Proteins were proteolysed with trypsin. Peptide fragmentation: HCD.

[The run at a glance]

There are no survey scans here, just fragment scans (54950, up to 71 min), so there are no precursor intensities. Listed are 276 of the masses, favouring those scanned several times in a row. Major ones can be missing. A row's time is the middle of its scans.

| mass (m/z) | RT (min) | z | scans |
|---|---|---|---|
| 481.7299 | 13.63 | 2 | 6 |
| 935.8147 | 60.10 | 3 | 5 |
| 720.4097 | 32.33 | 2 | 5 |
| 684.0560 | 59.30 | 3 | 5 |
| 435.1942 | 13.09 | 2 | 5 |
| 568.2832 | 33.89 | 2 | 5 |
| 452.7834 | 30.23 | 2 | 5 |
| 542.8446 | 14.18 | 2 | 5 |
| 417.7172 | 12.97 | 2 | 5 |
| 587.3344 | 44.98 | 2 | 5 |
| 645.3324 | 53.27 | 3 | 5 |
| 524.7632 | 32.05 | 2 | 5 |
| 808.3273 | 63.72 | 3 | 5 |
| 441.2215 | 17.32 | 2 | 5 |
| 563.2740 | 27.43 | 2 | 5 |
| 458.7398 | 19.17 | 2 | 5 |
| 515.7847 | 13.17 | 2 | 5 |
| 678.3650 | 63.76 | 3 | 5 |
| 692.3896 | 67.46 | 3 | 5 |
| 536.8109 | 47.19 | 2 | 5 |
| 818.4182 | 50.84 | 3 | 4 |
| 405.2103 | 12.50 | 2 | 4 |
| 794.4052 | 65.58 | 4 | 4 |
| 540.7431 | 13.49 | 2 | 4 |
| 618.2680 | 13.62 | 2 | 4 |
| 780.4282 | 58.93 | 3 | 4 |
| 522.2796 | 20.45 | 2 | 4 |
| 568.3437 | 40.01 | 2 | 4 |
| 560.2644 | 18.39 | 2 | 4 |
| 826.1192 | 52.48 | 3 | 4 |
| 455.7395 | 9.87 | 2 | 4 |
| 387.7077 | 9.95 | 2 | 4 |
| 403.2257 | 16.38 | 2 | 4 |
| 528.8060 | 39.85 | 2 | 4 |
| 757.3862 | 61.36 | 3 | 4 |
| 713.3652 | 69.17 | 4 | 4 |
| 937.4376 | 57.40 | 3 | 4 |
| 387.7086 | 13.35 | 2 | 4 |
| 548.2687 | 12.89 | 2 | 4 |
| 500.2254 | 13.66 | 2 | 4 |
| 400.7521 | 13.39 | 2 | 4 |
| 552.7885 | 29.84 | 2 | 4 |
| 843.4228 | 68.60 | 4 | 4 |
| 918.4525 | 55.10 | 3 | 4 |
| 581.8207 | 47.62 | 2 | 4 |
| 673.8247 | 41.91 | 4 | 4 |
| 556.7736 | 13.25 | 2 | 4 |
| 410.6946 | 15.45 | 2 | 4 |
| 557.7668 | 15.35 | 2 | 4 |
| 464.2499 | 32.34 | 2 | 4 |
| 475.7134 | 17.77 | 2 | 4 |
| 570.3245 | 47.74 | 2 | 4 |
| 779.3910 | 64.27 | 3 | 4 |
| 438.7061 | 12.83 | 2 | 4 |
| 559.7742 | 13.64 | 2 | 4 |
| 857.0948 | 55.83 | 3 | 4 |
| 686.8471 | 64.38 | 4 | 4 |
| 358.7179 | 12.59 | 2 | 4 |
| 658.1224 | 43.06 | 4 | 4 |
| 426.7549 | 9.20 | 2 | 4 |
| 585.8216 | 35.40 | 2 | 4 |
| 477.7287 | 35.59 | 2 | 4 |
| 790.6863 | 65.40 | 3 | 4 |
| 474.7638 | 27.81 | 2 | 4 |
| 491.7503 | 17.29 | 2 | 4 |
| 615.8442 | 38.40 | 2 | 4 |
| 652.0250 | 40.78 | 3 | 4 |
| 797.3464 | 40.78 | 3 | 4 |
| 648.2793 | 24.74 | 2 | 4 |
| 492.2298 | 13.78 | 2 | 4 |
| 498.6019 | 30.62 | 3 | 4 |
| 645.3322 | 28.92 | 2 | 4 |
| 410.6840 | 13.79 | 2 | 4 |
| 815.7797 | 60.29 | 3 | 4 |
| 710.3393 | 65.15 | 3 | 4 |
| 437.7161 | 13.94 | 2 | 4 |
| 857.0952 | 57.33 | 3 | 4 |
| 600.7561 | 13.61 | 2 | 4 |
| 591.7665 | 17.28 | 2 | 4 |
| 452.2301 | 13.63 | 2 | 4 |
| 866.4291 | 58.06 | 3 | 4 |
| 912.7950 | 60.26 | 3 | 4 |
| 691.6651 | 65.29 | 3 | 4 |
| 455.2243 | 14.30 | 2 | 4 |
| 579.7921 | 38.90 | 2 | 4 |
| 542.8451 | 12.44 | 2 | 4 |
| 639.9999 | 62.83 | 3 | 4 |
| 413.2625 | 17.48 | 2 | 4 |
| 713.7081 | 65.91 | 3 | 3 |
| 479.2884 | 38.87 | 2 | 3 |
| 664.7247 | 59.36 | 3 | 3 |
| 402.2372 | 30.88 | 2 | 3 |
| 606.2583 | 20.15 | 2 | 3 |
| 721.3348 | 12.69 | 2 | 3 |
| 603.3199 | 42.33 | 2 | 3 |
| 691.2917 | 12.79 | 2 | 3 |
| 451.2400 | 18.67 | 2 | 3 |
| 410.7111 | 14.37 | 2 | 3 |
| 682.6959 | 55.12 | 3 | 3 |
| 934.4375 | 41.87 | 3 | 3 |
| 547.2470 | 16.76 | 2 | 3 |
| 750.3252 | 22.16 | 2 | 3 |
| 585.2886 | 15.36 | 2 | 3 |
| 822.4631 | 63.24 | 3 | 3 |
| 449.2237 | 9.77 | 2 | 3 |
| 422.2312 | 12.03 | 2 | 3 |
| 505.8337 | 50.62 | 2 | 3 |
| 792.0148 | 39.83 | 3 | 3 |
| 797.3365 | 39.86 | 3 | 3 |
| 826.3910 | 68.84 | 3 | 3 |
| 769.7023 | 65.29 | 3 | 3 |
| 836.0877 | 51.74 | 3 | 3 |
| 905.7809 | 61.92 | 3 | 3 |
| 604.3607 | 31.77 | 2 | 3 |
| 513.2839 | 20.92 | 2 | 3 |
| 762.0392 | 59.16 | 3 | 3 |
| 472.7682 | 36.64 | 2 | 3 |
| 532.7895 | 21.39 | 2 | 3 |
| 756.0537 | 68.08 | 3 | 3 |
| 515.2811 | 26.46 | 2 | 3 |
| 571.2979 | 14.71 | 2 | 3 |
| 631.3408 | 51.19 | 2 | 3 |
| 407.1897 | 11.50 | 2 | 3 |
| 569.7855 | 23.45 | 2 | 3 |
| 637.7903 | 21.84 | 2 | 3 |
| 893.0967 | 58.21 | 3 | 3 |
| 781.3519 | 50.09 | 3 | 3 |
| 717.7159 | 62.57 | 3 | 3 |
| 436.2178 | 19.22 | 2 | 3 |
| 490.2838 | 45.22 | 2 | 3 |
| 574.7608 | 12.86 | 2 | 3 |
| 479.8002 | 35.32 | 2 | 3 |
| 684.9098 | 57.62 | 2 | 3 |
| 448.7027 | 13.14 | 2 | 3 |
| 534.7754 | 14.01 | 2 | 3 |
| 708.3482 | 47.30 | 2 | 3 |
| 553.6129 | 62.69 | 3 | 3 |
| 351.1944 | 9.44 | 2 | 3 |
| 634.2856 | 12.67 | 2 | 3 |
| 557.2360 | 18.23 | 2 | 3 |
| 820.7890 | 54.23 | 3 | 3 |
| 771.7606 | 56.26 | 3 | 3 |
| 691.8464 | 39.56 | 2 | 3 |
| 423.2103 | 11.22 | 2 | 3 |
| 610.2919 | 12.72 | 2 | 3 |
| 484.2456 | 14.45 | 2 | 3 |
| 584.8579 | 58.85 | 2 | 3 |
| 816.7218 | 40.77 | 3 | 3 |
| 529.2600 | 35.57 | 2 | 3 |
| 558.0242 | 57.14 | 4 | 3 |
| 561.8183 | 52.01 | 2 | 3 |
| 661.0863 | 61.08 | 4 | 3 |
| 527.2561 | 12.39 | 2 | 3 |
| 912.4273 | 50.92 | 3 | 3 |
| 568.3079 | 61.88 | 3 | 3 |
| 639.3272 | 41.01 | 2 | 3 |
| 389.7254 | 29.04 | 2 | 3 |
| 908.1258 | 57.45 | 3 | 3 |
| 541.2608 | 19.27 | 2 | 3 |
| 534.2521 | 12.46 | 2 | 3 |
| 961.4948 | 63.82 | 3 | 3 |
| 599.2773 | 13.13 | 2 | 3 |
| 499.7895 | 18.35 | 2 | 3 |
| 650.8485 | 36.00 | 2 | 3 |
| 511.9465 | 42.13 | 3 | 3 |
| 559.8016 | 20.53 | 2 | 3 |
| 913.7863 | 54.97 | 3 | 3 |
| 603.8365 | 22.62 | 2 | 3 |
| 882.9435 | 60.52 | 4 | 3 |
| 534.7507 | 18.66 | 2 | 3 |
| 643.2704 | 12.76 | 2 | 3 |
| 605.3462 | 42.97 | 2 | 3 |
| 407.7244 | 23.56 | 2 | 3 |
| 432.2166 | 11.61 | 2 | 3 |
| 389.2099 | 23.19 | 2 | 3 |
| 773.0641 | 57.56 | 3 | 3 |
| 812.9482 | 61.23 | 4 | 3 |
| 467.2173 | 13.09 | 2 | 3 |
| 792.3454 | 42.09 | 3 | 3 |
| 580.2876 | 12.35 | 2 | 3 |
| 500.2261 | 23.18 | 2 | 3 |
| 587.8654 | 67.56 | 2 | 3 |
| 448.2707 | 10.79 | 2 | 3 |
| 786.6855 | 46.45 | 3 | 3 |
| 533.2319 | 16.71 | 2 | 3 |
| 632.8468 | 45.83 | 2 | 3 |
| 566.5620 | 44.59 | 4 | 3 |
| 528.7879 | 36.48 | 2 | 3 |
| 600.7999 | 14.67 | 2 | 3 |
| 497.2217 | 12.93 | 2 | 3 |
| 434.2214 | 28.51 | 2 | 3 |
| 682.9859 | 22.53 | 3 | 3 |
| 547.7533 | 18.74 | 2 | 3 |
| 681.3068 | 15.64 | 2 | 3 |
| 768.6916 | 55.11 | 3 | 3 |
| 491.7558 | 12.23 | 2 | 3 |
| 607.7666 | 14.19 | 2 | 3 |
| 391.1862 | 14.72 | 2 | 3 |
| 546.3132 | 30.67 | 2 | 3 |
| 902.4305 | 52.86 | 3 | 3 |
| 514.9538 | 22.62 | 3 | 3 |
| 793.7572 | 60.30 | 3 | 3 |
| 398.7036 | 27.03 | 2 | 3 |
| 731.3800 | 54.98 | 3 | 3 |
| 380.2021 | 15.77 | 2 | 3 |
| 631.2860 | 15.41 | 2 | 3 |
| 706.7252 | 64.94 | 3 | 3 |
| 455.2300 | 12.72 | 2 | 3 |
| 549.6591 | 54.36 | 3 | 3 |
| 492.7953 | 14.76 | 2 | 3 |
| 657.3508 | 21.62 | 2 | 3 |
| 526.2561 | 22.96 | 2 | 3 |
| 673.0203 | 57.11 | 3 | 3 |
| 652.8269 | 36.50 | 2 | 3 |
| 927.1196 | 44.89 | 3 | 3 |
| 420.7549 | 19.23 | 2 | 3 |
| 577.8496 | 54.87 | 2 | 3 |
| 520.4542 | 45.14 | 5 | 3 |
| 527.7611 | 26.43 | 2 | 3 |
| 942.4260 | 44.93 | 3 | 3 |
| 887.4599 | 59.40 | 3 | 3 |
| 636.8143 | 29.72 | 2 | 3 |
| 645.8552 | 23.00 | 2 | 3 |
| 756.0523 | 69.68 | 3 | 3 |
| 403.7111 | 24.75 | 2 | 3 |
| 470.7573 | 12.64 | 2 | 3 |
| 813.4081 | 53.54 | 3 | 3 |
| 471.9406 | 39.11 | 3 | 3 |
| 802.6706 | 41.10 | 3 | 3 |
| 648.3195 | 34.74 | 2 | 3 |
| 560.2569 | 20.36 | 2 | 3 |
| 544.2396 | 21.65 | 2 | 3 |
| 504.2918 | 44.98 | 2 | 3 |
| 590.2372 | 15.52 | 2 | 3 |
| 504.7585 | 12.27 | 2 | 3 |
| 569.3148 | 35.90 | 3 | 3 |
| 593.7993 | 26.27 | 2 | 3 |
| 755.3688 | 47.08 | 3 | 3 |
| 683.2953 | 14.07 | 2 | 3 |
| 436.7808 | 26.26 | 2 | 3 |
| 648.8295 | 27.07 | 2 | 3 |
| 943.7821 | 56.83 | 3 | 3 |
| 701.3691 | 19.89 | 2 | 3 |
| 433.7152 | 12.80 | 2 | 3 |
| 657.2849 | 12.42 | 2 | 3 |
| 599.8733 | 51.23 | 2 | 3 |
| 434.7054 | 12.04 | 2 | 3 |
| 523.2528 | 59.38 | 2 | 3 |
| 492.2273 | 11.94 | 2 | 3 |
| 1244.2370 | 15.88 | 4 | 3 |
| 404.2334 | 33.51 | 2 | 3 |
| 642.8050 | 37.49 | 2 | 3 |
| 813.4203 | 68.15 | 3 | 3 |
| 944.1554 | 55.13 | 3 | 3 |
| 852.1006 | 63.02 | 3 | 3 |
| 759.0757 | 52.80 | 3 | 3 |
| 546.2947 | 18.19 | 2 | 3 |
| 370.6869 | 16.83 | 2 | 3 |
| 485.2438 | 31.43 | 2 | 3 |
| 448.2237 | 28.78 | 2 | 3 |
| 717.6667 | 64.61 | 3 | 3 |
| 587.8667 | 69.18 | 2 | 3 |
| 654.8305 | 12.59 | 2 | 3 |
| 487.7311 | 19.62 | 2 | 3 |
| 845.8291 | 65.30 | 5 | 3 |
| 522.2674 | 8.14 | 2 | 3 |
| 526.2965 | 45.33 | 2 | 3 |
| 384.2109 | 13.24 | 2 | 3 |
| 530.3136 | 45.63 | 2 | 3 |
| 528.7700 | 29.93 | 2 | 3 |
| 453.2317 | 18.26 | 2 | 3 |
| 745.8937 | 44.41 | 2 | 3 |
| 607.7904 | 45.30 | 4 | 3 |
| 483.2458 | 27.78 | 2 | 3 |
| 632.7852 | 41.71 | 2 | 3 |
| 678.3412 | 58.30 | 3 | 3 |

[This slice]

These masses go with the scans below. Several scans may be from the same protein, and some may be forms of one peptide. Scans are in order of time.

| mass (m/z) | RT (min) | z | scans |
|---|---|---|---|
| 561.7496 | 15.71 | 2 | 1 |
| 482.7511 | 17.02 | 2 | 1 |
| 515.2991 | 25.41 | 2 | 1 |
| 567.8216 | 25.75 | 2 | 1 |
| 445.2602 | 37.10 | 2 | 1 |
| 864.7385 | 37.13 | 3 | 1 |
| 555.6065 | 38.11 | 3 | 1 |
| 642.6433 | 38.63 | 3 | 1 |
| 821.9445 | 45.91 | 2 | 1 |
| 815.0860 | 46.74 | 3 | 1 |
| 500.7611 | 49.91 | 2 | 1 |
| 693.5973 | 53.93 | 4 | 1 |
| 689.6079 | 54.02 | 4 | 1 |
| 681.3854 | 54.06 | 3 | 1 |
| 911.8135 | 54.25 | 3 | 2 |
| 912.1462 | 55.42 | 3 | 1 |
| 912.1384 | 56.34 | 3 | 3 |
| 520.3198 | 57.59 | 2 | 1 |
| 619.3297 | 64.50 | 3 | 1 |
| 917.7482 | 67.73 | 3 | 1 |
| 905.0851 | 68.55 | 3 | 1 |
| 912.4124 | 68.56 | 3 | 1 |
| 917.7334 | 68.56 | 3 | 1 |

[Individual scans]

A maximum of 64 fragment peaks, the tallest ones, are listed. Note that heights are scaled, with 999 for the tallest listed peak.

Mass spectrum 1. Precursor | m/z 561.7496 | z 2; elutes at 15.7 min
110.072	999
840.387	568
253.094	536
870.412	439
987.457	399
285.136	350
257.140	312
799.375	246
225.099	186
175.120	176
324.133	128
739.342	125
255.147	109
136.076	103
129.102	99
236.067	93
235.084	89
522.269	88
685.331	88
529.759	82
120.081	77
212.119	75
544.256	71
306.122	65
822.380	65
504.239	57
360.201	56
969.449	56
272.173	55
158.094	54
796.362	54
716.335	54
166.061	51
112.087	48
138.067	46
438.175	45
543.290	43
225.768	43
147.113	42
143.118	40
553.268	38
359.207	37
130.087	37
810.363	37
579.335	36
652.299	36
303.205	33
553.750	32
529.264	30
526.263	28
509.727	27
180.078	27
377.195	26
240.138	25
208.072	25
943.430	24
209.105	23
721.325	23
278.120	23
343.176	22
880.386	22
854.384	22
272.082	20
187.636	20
Candidates:
* DHANYYSPR | 99%
What each peak is:
y1: 175.120
y2: 272.173
y3: 359.207
y4: 522.269
y5: 685.331
y6: 799.375
y7: 870.412
y8^2: 504.239
b2: 253.094
b3: 324.133
b4: 438.175
y1-NH3: 158.094
y2-NH3: 255.147
b2-H2O: 235.084
b3-H2O: 306.122
a2: 225.099
int. HA: 209.105
imm. H: 110.072
imm. R-NH3: 112.087
imm. Y: 136.076

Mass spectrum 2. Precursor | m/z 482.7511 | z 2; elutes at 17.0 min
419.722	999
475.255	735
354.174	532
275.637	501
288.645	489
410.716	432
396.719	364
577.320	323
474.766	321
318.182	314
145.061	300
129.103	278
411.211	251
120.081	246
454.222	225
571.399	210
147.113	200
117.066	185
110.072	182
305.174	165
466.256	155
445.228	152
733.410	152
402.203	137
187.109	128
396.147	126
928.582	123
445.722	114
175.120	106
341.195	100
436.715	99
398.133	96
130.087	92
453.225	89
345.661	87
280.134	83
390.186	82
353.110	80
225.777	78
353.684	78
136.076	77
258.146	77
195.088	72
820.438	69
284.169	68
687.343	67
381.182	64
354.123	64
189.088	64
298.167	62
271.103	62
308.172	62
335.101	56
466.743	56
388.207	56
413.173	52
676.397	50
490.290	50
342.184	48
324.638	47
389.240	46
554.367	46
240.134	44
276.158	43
Candidates:
* SGSGVSTLEK | 99%
What each peak is:
y1: 147.113
y2: 276.158
y3: 389.240
y4: 490.290
y5: 577.320
y7: 733.410
y8: 820.438
b2: 145.061
y1-H2O: 129.103
y1-NH3: 130.087
y2-H2O: 258.146
b4-H2O: 271.103
a2: 117.066

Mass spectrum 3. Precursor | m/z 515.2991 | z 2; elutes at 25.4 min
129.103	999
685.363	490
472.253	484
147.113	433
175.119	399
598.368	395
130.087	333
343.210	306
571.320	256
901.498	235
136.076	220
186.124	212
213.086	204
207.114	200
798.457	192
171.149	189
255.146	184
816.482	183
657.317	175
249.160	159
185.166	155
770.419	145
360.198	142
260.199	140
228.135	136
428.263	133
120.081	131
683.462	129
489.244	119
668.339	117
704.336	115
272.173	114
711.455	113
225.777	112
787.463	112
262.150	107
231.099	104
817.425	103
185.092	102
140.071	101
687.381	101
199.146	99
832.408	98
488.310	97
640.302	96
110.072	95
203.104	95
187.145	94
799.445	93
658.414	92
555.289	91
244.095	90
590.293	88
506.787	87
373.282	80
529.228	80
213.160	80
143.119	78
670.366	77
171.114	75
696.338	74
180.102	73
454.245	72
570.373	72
Candidates:
* KNEGIDLLK | 99%
What each peak is:
y1: 147.113
y2: 260.199
y3: 373.282
y4: 488.310
y6: 658.414
y7: 787.463
y8: 901.498
b6: 657.317
b7: 770.419
y1-H2O: 129.103
y1-NH3: 130.087
b6-NH3: 640.302
prec-NH3^2: 506.787

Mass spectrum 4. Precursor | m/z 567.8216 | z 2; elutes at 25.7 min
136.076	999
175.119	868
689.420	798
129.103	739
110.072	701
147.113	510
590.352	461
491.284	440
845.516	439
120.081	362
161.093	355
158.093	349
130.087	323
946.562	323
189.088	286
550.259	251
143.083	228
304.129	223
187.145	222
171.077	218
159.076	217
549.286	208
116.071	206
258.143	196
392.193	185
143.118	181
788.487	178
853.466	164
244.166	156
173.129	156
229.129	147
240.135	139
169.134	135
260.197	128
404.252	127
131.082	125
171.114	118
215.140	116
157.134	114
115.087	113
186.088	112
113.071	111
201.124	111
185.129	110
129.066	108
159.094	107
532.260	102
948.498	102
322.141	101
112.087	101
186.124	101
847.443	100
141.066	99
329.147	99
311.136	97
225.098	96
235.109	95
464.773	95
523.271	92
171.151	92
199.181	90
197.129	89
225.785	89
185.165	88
Candidates:
* TSTGVVVSGSLK | 99%
What each peak is:
y1: 147.113
y2: 260.197
y4: 404.252
y5: 491.284
y6: 590.352
y7: 689.420
y8: 788.487
y9: 845.516
y10: 946.562
b2: 189.088
y1-H2O: 129.103
y1-NH3: 130.087
y10-H2O^2: 464.773
b2-H2O: 171.077
b4-H2O: 329.147
a2: 161.093
int. TGV-H2O: 240.135
int. TGV: 258.143

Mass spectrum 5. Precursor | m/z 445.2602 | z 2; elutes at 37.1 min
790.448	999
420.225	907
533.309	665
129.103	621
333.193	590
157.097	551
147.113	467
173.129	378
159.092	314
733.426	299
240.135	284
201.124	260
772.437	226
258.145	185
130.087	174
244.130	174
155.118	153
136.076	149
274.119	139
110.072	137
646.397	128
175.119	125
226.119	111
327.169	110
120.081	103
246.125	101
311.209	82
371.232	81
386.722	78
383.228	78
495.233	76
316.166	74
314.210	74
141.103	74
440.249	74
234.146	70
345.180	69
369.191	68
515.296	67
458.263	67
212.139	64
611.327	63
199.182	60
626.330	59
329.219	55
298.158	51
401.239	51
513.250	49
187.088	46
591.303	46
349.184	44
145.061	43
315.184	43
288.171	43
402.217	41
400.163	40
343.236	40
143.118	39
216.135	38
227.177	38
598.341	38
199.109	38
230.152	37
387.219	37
Candidates:
* VGSIISWK | 99%
What each peak is:
y1: 147.113
y2: 333.193
y3: 420.225
y4: 533.309
y5: 646.397
y6: 733.426
y7: 790.448
b2: 157.097
b3: 244.130
y1-NH3: 130.087
y2-NH3: 316.166
y3-H2O: 402.217
y4-H2O: 515.296
y5-NH3^2: 315.184
y7-H2O: 772.437
y7-H2O^2: 386.722
y7-NH3^2: 387.219
b3-H2O: 226.119
a2: 129.103
a3: 216.135
int. GS: 145.061
int. SI-CO: 173.129
int. II-CO: 199.182
int. SI: 201.124
int. II: 227.177
int. GSI-H2O: 240.135
int. SW-CO: 246.125
int. GSI: 258.145
int. SW: 274.119
int. SII: 314.210
int. GSII: 371.232
int. SIIS: 401.239
imm. W: 159.092

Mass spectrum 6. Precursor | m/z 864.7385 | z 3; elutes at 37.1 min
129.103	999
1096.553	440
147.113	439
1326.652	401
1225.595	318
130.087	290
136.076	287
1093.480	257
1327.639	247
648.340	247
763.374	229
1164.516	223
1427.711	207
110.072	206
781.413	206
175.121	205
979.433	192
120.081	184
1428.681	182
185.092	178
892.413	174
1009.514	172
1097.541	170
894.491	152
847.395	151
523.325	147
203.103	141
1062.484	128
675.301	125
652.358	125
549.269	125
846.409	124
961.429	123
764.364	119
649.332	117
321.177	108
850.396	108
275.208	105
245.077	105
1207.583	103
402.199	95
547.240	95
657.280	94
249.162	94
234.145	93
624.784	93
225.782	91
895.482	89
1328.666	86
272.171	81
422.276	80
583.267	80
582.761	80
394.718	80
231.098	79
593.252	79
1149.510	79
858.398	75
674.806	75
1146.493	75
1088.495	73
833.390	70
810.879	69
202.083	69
Candidates:
* KTGDFVDESNATTESDIEETFKK as its M+1 isotope | 99%
What each peak is:
y1: 147.113
y2: 275.208
y3: 422.276
y4: 523.325
y5: 652.358
y6: 781.413
y7: 894.491
y8: 1009.514
y9: 1096.553
y10: 1225.595
y11: 1326.652
y12: 1427.711
y15^2: 850.396
b4: 402.199
b5: 549.269
b6: 648.340
b7: 763.374
b8: 892.413
b9: 979.433
b10: 1093.480
b10^2: 547.240
b11: 1164.516
b11^2: 582.761
y1-H2O: 129.103
y1-NH3: 130.087
y10-H2O: 1207.583
b9-H2O: 961.429
b11-H2O: 1146.493
b12-NH3^2: 624.784
b13-H2O^2: 674.806
b13-NH3^2: 675.301
prec-H2O^3: 858.398
int. TT-H2O: 185.092
int. SN: 202.083
int. TT: 203.103
int. TE: 231.098
int. DE: 245.077
imm. F: 120.081
b11^2 13C: 583.267

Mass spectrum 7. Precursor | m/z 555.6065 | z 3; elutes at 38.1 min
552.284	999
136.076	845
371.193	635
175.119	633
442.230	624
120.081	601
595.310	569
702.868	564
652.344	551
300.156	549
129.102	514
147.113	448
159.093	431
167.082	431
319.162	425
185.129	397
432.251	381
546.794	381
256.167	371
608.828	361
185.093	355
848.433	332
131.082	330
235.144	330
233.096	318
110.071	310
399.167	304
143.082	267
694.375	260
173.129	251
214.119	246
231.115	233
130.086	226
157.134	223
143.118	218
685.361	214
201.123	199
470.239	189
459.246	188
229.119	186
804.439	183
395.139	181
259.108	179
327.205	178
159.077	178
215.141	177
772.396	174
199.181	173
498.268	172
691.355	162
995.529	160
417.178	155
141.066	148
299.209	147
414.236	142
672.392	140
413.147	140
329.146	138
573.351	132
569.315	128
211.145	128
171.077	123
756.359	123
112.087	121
Candidates:
* EMTSIWQTDELRR | 99%
What each peak is:
y1: 175.119
y4: 573.351
y7^2: 459.246
y8^2: 552.284
y9^2: 608.828
y10^2: 652.344
y11^2: 702.868
y6-NH3: 772.396
a2: 233.096
imm. R-NH3: 112.087
imm. W: 159.093

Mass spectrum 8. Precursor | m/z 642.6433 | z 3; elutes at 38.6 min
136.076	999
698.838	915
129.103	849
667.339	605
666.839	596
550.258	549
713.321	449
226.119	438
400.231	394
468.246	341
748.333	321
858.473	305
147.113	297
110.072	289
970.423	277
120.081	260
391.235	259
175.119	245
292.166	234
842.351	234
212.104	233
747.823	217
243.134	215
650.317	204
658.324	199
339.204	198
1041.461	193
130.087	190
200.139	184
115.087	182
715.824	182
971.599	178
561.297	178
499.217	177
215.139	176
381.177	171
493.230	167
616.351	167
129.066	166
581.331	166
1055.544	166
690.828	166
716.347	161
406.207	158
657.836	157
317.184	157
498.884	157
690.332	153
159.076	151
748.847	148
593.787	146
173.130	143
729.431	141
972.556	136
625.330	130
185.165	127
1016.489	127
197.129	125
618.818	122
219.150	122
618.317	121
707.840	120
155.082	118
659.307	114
Candidates:
* SAGQDTVILAGAEYGSGSSR | 99%
What each peak is:
y1: 175.119
y4: 406.207
y6: 550.258
y7: 713.321
y10: 970.423
y11: 1041.461
b2: 159.076
imm. Y: 136.076

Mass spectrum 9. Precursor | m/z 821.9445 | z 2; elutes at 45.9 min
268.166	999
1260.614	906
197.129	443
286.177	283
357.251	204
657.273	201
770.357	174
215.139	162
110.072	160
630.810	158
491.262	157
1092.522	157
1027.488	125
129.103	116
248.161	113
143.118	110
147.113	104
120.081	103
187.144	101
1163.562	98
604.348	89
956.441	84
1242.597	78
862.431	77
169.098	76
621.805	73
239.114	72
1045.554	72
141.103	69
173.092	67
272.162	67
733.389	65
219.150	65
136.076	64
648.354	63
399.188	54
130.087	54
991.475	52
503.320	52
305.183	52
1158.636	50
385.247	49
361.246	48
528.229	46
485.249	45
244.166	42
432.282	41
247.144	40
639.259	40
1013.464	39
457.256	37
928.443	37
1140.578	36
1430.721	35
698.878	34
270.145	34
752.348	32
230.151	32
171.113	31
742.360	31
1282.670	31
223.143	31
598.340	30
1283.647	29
Candidates:
* FVTHIDDQAIAALTK | 99%
What each peak is:
y1: 147.113
y2: 248.161
y3: 361.246
y4: 432.282
y5: 503.320
y10: 1045.554
y11: 1158.636
y12^2: 648.354
y13^2: 698.878
b2: 247.144
b4: 485.249
b5: 598.340
b8: 956.441
b9: 1027.488
b10: 1140.578
y1-H2O: 129.103
y1-NH3: 130.087
y2-H2O: 230.151
y9-NH3^2: 457.256
a2: 219.150
imm. H: 110.072
imm. F: 120.081
Likely also present: ITAVPATEEEIWGTK/2 at m/z 822.93, with b2 215.139, b3 286.177, y3 305.183, b4 385.247, y4 491.262, y5 604.348, y6 733.389, y7 862.431, y8 991.475, y9 1092.522, y10 1163.562, y11 1260.614, y13 1430.721

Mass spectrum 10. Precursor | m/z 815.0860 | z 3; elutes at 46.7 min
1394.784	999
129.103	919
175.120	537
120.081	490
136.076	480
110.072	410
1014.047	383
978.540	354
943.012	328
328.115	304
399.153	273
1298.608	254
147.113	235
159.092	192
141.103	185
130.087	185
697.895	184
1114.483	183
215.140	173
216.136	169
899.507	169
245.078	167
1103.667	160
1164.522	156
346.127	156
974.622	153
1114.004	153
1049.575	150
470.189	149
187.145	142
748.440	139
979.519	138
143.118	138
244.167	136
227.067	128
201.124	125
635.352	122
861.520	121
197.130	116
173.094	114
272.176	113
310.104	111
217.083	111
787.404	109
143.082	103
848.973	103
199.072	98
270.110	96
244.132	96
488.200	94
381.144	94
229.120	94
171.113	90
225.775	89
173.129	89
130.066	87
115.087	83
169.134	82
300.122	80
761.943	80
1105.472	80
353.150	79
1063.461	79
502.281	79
Candidates:
* EDTAAASTSSKPGHELLLFEALR | 99%
What each peak is:
y1: 175.120
y5: 635.352
y6: 748.440
y7: 861.520
y8: 974.622
y9: 1103.667
y12: 1394.784
y12^2: 697.895
y13^2: 761.943
y15^2: 848.973
y16^2: 899.507
y17^2: 943.012
y18^2: 978.540
y19^2: 1014.047
y20^2: 1049.575
b2: 245.078
b3: 346.127
b5: 488.200
b2-H2O: 227.067
b3-H2O: 328.115
b4-H2O: 399.153
b5-H2O: 470.189
a2: 217.083
int. AA-CO: 115.087
int. AA: 143.082
int. TA: 173.094
int. SK: 216.136
int. TAA: 244.132
imm. H: 110.072
imm. F: 120.081

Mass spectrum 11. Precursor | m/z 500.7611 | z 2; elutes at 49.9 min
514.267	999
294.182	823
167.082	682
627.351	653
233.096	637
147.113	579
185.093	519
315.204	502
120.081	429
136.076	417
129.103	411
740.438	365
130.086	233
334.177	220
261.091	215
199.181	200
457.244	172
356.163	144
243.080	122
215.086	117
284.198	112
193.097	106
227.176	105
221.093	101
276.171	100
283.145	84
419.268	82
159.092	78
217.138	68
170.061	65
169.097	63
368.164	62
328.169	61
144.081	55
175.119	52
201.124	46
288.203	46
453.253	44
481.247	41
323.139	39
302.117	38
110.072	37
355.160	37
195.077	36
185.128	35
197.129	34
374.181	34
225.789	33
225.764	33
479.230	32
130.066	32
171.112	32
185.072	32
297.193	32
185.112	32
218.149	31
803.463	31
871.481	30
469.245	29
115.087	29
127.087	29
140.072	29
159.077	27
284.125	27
Candidates:
* EMLLGYFK | 99%
What each peak is:
y1: 147.113
y2: 294.182
y3: 457.244
y4: 514.267
y5: 627.351
y6: 740.438
y7: 871.481
b2: 261.091
y1-H2O: 129.103
y1-NH3: 130.086
y2-H2O: 276.171
b2-H2O: 243.080
b3-H2O: 356.163
b4-H2O: 469.245
a2: 233.096
int. LG: 171.112
int. GY-CO: 193.097
int. LL-CO: 199.181
int. GY: 221.093
int. LL: 227.176
int. LLG: 284.198
int. LGY: 334.177
int. GYF: 368.164
int. LGYF: 481.247
imm. F: 120.081
imm. Y: 136.076

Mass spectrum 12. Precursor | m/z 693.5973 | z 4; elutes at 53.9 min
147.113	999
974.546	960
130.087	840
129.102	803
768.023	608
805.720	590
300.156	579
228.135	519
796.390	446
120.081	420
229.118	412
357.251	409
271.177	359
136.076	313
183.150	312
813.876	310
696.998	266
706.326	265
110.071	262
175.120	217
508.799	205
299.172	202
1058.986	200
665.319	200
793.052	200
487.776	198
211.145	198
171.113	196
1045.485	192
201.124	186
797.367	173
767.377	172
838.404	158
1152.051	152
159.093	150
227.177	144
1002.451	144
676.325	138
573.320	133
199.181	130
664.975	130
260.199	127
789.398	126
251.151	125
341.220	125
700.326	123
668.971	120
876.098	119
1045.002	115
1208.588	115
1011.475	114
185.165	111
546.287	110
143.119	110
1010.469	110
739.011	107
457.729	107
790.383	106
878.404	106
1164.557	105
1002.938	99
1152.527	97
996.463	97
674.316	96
Candidates:
* IGGAPPPSGGLPGTLNSDEARDFGLPLK, carrying a calcium ion in place of two protons (+37.947 Da) at an undetermined site | 40%
What each peak is:
y1: 147.113
y2: 260.199
y3: 357.251
y9^2: 508.799
y10^2: 573.320
b2: 171.113
b3: 228.135
b4: 299.172
y1-H2O: 129.102
y1-NH3: 130.087
a2: 143.119
a4: 271.177
imm. F: 120.081

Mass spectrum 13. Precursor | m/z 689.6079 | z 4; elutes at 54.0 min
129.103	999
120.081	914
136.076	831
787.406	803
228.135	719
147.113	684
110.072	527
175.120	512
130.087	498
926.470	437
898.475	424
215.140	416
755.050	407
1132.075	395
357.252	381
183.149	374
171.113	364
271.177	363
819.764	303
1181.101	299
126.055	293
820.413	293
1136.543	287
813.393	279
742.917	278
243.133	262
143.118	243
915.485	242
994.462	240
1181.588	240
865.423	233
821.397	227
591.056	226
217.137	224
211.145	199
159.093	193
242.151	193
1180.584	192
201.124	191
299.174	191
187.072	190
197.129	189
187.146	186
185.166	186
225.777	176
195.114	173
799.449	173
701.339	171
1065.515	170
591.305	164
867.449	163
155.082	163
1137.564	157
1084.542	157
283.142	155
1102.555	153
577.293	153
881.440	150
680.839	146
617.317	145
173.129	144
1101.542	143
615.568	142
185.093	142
Candidates: unidentified

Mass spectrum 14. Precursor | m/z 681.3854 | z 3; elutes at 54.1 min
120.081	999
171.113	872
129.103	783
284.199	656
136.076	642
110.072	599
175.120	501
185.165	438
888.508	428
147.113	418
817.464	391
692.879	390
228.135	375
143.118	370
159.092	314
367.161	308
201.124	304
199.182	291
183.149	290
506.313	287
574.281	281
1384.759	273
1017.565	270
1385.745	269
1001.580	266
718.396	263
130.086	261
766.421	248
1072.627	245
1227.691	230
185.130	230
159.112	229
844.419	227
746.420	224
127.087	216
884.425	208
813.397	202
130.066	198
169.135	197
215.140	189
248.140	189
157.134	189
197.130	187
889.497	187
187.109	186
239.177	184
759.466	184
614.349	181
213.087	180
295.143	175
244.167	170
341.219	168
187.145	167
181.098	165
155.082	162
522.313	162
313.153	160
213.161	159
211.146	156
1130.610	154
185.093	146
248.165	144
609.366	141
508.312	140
Candidates:
* VALVQFPSQALATHAFITK | 99%
What each peak is:
y1: 147.113
y2: 248.165
y4: 508.312
y7: 817.464
y8: 888.508
y9: 1001.580
y10: 1072.627
y13: 1384.759
y13^2: 692.879
y14^2: 766.421
b2: 171.113
b3: 284.199
y1-H2O: 129.103
y1-NH3: 130.086
b17-NH3^2: 889.497
a2: 143.118
int. PSQ-H2O: 295.143
int. PSQ: 313.153
int. LVQ: 341.219
imm. H: 110.072
imm. F: 120.081

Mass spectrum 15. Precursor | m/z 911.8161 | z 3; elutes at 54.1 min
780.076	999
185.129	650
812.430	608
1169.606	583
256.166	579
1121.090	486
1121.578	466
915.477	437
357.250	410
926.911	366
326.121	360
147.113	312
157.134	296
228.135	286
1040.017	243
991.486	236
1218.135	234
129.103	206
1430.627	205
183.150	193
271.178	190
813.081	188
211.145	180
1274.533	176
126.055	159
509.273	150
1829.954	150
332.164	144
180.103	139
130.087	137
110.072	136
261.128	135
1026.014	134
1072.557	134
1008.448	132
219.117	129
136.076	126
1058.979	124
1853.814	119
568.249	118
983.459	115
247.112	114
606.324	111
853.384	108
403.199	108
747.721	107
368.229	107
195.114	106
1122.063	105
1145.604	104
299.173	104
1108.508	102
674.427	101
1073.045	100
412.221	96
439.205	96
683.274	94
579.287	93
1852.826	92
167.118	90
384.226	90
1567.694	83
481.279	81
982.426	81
Candidates:
* IGGAPPPSGGLPGTLNSDEARDFGLPLK | 90%
What each peak is:
y1: 147.113
y3: 357.250
y6: 674.427
y17: 1829.954
y17^2: 915.477
y21^2: 1072.557
y22^2: 1121.090
y23^2: 1169.606
y24^2: 1218.135
b3: 228.135
b4: 299.173
y1-H2O: 129.103
y1-NH3: 130.087
a4: 271.178
int. PSGGL: 412.221
int. PPSGGL: 509.273

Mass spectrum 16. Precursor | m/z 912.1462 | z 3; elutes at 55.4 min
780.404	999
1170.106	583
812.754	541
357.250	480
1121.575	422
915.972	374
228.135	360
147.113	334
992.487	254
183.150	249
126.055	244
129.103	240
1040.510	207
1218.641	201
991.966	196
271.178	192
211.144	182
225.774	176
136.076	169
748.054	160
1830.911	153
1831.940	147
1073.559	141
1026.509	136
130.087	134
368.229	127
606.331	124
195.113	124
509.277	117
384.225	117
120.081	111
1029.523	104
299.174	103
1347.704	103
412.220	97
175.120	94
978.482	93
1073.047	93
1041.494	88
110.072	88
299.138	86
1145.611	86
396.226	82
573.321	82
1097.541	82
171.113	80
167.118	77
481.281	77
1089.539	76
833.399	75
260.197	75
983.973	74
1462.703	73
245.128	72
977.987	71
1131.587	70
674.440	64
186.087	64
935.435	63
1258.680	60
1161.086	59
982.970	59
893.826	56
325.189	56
Against scan 15, this peptide measures about 0.99 Da heavier. The peaks in common include that scan's b3, b4, y1 and y3. Shifted by that mass, divided by the ion's charge: that scan's y17 to 1830.911, y17^2 to 915.972, y21^2 to 1073.047, y22^2 to 1121.575, y23^2 to 1170.106.
Candidates:
* IGGAPPPSGGLPGTLN[+0.9840]SDEARDFGLPLK | 85%
What each peak is:
y1: 147.113
y2: 260.197
y3: 357.250
y10^2: 573.321
y12: 1347.704
y13: 1462.703
y17: 1830.911
y17^2: 915.972
y20^2: 1029.523
y21^2: 1073.047
y22^2: 1121.575
y23^2: 1170.106
y24^2: 1218.641
b2: 171.113
b3: 228.135
b4: 299.174
b5: 396.226
y1-H2O: 129.103
y1-NH3: 130.087
y19-NH3^2: 992.487
y23-H2O^2: 1161.086
a4: 271.178
a5: 368.229
int. PP-CO: 167.118
int. LP-CO: 183.150
int. GGA: 186.087
int. PP: 195.113
int. LP: 211.144
int. PSGG: 299.138
int. GGLP: 325.189
int. PSGGL: 412.220
int. PPSGGL: 509.277
imm. F: 120.081

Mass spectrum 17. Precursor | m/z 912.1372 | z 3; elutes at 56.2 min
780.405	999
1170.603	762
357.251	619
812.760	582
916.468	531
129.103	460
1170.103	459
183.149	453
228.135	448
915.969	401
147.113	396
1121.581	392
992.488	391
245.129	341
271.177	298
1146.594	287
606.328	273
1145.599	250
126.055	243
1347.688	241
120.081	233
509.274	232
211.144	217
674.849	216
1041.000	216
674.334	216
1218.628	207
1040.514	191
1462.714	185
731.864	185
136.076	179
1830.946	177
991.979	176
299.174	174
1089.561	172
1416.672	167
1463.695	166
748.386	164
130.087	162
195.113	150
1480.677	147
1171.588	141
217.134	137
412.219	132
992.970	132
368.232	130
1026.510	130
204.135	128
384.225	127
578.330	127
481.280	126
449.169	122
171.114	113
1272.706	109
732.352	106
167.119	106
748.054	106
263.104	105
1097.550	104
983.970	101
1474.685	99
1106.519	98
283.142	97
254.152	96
Same precursor as scan 16. Shared peaks include scan 16's y3, y12, y13, y17, y17^2, y22^2, y23^2 and y24^2.
Candidates:
* IGGAPPPSGGLPGTLN[+0.9840]SDEARDFGLPLK | 85%
What each peak is:
y1: 147.113
y3: 357.251
y12: 1347.688
y13: 1462.714
y13^2: 731.864
y17: 1830.946
y17^2: 915.969
y22^2: 1121.581
y23^2: 1170.103
y24^2: 1218.628
b2: 171.114
b3: 228.135
b4: 299.174
b15: 1272.706
y1-H2O: 129.103
y1-NH3: 130.087
a4: 271.177
int. GGAP: 283.142
int. PSGGL: 412.219
int. PPSGGL: 509.274
imm. F: 120.081
y17^2 13C: 916.468
y23^2 13C: 1170.603

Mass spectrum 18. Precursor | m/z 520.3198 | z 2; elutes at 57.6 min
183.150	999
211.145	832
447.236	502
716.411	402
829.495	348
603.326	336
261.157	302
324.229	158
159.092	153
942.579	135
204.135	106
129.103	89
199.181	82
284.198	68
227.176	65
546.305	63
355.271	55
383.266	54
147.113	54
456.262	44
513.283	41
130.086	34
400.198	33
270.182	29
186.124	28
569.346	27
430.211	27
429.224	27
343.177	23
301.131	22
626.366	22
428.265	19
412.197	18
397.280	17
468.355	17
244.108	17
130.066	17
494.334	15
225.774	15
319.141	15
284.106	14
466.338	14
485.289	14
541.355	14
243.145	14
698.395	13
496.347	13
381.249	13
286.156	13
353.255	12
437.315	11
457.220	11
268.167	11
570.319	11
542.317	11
Candidates:
* PLILGVWGGK | 99%
What each peak is:
y1: 147.113
y2: 204.135
y3: 261.157
y4: 447.236
y5: 546.305
y6: 603.326
y7: 716.411
y8: 829.495
y9: 942.579
b2: 211.145
b3: 324.229
b4: 437.315
b5: 494.334
y1-H2O: 129.103
y1-NH3: 130.086
y2-H2O: 186.124
y3-H2O: 243.145
y4-H2O: 429.224
y4-NH3: 430.211
a2: 183.150
a5: 466.338
int. LI-CO: 199.181
int. LI: 227.176
int. WG: 244.108
int. LGV: 270.182
int. ILG: 284.198
int. VW: 286.156
int. WGG: 301.131
int. GVW: 343.177
int. ILGV: 383.266
int. LILG: 397.280
int. GVWG: 400.198
int. LGVW: 456.262
imm. W: 159.092

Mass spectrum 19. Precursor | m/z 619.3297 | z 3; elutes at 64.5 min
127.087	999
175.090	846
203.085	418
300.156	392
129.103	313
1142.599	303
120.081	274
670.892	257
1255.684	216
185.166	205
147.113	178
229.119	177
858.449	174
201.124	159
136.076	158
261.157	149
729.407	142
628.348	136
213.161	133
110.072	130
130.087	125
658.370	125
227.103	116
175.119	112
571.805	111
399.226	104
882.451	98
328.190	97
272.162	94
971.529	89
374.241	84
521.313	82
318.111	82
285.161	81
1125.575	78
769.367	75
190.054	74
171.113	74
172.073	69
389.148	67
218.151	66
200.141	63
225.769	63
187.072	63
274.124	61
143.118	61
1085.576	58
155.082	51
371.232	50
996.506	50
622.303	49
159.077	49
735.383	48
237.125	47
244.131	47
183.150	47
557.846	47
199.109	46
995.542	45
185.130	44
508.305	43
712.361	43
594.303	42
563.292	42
Candidates:
* AMADLVLGNLEAHFLNK | 99%
What each peak is:
y1: 147.113
y2: 261.157
y3: 374.241
y4: 521.313
y5: 658.370
y6: 729.407
y7: 858.449
y8: 971.529
y9: 1085.576
y10: 1142.599
y10^2: 571.805
y11: 1255.684
y11^2: 628.348
b2: 203.085
b3: 274.124
b4: 389.148
y1-H2O: 129.103
y1-NH3: 130.087
y2-NH3: 244.131
y10-NH3: 1125.575
y10-NH3^2: 563.292
a2: 175.090
int. LG-CO: 143.118
int. AD-CO: 159.077
int. LG: 171.113
int. GN: 172.073
int. LV-CO: 185.166
int. AD: 187.072
int. DL-CO: 201.124
int. LV: 213.161
int. DL: 229.119
int. ADL: 300.156
int. MAD: 318.111
int. DLV: 328.190
int. ADLV: 399.226
imm. H: 110.072
imm. F: 120.081

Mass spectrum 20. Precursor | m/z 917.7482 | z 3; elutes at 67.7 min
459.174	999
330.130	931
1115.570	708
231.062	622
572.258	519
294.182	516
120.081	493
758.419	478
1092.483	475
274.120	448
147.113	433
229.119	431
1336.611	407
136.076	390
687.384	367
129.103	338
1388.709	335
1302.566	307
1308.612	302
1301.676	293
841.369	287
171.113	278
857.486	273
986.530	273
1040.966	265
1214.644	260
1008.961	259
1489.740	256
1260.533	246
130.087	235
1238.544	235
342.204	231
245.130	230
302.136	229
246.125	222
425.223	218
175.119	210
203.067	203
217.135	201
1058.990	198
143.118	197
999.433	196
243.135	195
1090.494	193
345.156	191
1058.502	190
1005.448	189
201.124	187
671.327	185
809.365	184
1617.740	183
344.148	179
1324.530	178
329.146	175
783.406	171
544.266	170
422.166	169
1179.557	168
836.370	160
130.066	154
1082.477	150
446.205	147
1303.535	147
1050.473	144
Candidates:
* DDVELVAVNDPFISTDYM[+15.9949]TYMFK with a sodium ion in place of a proton (+21.982 Da) (unlocalised) | 90%
What each peak is:
y1: 147.113
y2: 294.182
y3: 425.223
y6: 836.370
y7: 999.433
y17^2: 1040.966
y18^2: 1090.494
b2: 231.062
b3: 330.130
b4: 459.174
b5: 572.258
b6: 671.327
b10: 1092.483
b12: 1336.611
y1-H2O: 129.103
y1-NH3: 130.087
y10-CH4SO: 1238.544
y17-CH4SO^2: 1008.961
a2: 203.067
a3: 302.136
a5: 544.266
a12: 1308.612
int. VA-CO: 143.118
int. VA: 171.113
int. IS: 201.124
int. PF-CO: 217.135
int. VE: 229.119
int. EL: 243.135
int. PF: 245.130
int. VEL: 342.204
int. DVE: 344.148
int. AVND[+21.9819]: 422.166
imm. F: 120.081
imm. Y: 136.076

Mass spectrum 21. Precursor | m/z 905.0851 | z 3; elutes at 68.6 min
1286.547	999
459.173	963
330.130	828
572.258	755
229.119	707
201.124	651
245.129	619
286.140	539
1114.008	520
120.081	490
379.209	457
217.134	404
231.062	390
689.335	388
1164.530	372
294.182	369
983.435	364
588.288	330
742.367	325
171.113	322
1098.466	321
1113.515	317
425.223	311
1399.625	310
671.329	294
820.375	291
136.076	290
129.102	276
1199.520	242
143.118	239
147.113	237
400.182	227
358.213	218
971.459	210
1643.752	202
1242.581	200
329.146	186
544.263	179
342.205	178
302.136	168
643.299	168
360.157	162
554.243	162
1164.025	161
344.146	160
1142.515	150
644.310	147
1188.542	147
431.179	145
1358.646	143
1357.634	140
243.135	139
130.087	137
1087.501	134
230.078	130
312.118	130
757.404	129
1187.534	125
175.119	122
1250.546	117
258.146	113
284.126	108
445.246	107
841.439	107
Against scan 20, the neutral mass is about 37.99 Da lighter. Shared peaks include scan 20's b2, b3, b4, b5, b6, y1, y2 and y3.
Candidates:
* DDVELVAVNDPFISTDYMTYMFK | 99%
What each peak is:
y1: 147.113
y2: 294.182
y3: 425.223
y4: 588.288
y5: 689.335
y6: 820.375
y7: 983.435
y8: 1098.466
y9: 1199.520
y10: 1286.547
y11: 1399.625
y13: 1643.752
b2: 231.062
b3: 330.130
b4: 459.173
b5: 572.258
b6: 671.329
b7: 742.367
b8: 841.439
y1-H2O: 129.102
y1-NH3: 130.087
b3-H2O: 312.118
b5-H2O: 554.243
a3: 302.136
a4: 431.179
a5: 544.263
int. VA-CO: 143.118
int. VA: 171.113
int. IS: 201.124
int. PF-CO: 217.134
int. VE: 229.119
int. ND: 230.078
int. EL: 243.135
int. PF: 245.129
int. VND: 329.146
int. VEL: 342.205
int. DVE: 344.146
int. PFI: 358.213
int. DPF: 360.157
int. AVND: 400.182
int. PFIS: 445.246
imm. F: 120.081
imm. Y: 136.076

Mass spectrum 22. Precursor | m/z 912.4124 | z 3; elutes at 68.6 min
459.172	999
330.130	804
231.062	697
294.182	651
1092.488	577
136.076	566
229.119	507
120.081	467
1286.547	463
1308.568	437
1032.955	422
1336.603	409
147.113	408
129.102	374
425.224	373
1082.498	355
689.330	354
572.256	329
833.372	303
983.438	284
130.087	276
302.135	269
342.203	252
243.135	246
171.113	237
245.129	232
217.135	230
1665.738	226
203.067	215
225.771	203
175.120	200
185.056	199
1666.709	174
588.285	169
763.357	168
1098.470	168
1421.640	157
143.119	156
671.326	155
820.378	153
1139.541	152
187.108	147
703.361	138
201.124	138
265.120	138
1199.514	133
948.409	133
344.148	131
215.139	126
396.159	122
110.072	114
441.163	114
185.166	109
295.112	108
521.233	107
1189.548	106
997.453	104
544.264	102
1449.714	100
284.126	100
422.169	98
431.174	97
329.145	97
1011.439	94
Relative to scan 20, the neutral mass is about 16.01 Da lighter. Shared peaks include that scan's b4, b5, b6, b10, b12, y1, y2 and y3. Moved by the same mass, divided by the ion's charge: scan 20's y6 to 820.378, y7 to 983.438, y17^2 to 1032.955, y18^2 to 1082.498.
Candidates:
* DDVELVAVNDPFISTDYMTYMFK, carrying a sodium ion in place of a proton (+21.982 Da) at an undetermined site | 90%
What each peak is:
y1: 147.113
y2: 294.182
y3: 425.224
y4: 588.285
y5: 689.330
y6: 820.378
y7: 983.438
y8: 1098.470
y9: 1199.514
y10: 1286.547
y16^2: 997.453
y17^2: 1032.955
y18^2: 1082.498
b2: 231.062
b3: 330.130
b4: 459.172
b5: 572.256
b6: 671.326
b10: 1092.488
b11: 1189.548
b12: 1336.603
b13: 1449.714
y1-H2O: 129.102
y1-NH3: 130.087
b4-H2O: 441.163
a2: 203.067
a3: 302.135
a5: 544.264
int. VA-CO: 143.119
int. VA: 171.113
int. IS: 201.124
int. EL-CO: 215.139
int. PF-CO: 217.135
int. VE: 229.119
int. EL: 243.135
int. PF: 245.129
int. TY: 265.120
int. YM: 295.112
int. VEL: 342.203
int. DVE: 344.148
int. YMT: 396.159
int. AVND[+21.9819]: 422.169
imm. F: 120.081
imm. Y: 136.076

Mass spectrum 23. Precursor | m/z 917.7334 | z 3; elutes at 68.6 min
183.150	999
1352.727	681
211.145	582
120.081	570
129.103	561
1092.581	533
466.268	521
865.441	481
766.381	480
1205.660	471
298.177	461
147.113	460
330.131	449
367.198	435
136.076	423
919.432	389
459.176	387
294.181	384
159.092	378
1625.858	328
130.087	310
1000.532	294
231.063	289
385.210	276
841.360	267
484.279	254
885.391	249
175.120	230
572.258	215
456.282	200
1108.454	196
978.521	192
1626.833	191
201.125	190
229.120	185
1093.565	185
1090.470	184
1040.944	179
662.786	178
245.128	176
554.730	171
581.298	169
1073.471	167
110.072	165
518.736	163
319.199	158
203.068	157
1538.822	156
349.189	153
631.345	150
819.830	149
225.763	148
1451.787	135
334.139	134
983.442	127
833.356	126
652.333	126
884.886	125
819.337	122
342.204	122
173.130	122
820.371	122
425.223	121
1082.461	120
Against scan 21, the neutral mass is about 37.94 Da heavier. The peaks in common include that scan's b3, b4, b5, y1, y2, y3, y6 and y7.
Candidates:
* DDVELVAVNDPFISTDYMTYMFK + a calcium ion in place of two protons (+37.947 Da) (site open) | 90%
What each peak is:
y1: 147.113
y2: 294.181
y3: 425.223
y6: 820.371
y7: 983.442
y17^2: 1040.944
y18^2: 1090.470
b2: 231.063
b3: 330.131
b4: 459.176
b5: 572.258
b10: 1108.454
y1-H2O: 129.103
y1-NH3: 130.087
a2: 203.068
int. VEL: 342.204
imm. F: 120.081
imm. Y: 136.076

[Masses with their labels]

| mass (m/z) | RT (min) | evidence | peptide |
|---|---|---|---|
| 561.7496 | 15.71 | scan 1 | DHANYYSPR |
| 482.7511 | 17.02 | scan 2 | SGSGVSTLEK |
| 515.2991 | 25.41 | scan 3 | KNEGIDLLK |
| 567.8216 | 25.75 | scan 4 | TSTGVVVSGSLK |
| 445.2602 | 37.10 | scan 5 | VGSIISWK |
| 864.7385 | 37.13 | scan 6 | KTGDFVDESNATTESDIEETFKK as its M+1 isotope |
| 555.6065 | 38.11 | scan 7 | EMTSIWQTDELRR |
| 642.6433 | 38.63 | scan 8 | SAGQDTVILAGAEYGSGSSR |
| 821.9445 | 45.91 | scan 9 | FVTHIDDQAIAALTK |
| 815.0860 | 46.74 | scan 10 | EDTAAASTSSKPGHELLLFEALR |
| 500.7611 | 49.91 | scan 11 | EMLLGYFK |
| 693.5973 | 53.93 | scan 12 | IGGAPPPSGGLPGTLNSDEARDFGLPLK plus a calcium ion in place of two protons (+37.947 Da), site not determined (only a guess) |
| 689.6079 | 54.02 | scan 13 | unknown |
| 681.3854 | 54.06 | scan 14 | VALVQFPSQALATHAFITK |
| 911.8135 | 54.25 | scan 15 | IGGAPPPSGGLPGTLNSDEARDFGLPLK |
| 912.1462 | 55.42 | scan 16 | IGGAPPPSGGLPGTLN[+0.9840]SDEARDFGLPLK |
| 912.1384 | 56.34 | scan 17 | IGGAPPPSGGLPGTLN[+0.9840]SDEARDFGLPLK |
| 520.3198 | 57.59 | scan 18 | PLILGVWGGK |
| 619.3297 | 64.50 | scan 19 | AMADLVLGNLEAHFLNK |
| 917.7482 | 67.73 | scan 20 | DDVELVAVNDPFISTDYM[+15.9949]TYMFK, carrying a sodium ion in place of a proton (+21.982 Da) at an undetermined site |
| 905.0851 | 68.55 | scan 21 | DDVELVAVNDPFISTDYMTYMFK |
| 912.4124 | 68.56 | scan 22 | DDVELVAVNDPFISTDYMTYMFK and a sodium ion in place of a proton (+21.982 Da), position not fixed by the fragments |
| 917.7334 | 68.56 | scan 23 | DDVELVAVNDPFISTDYMTYMFK + a calcium ion in place of two protons (+37.947 Da) (site open) |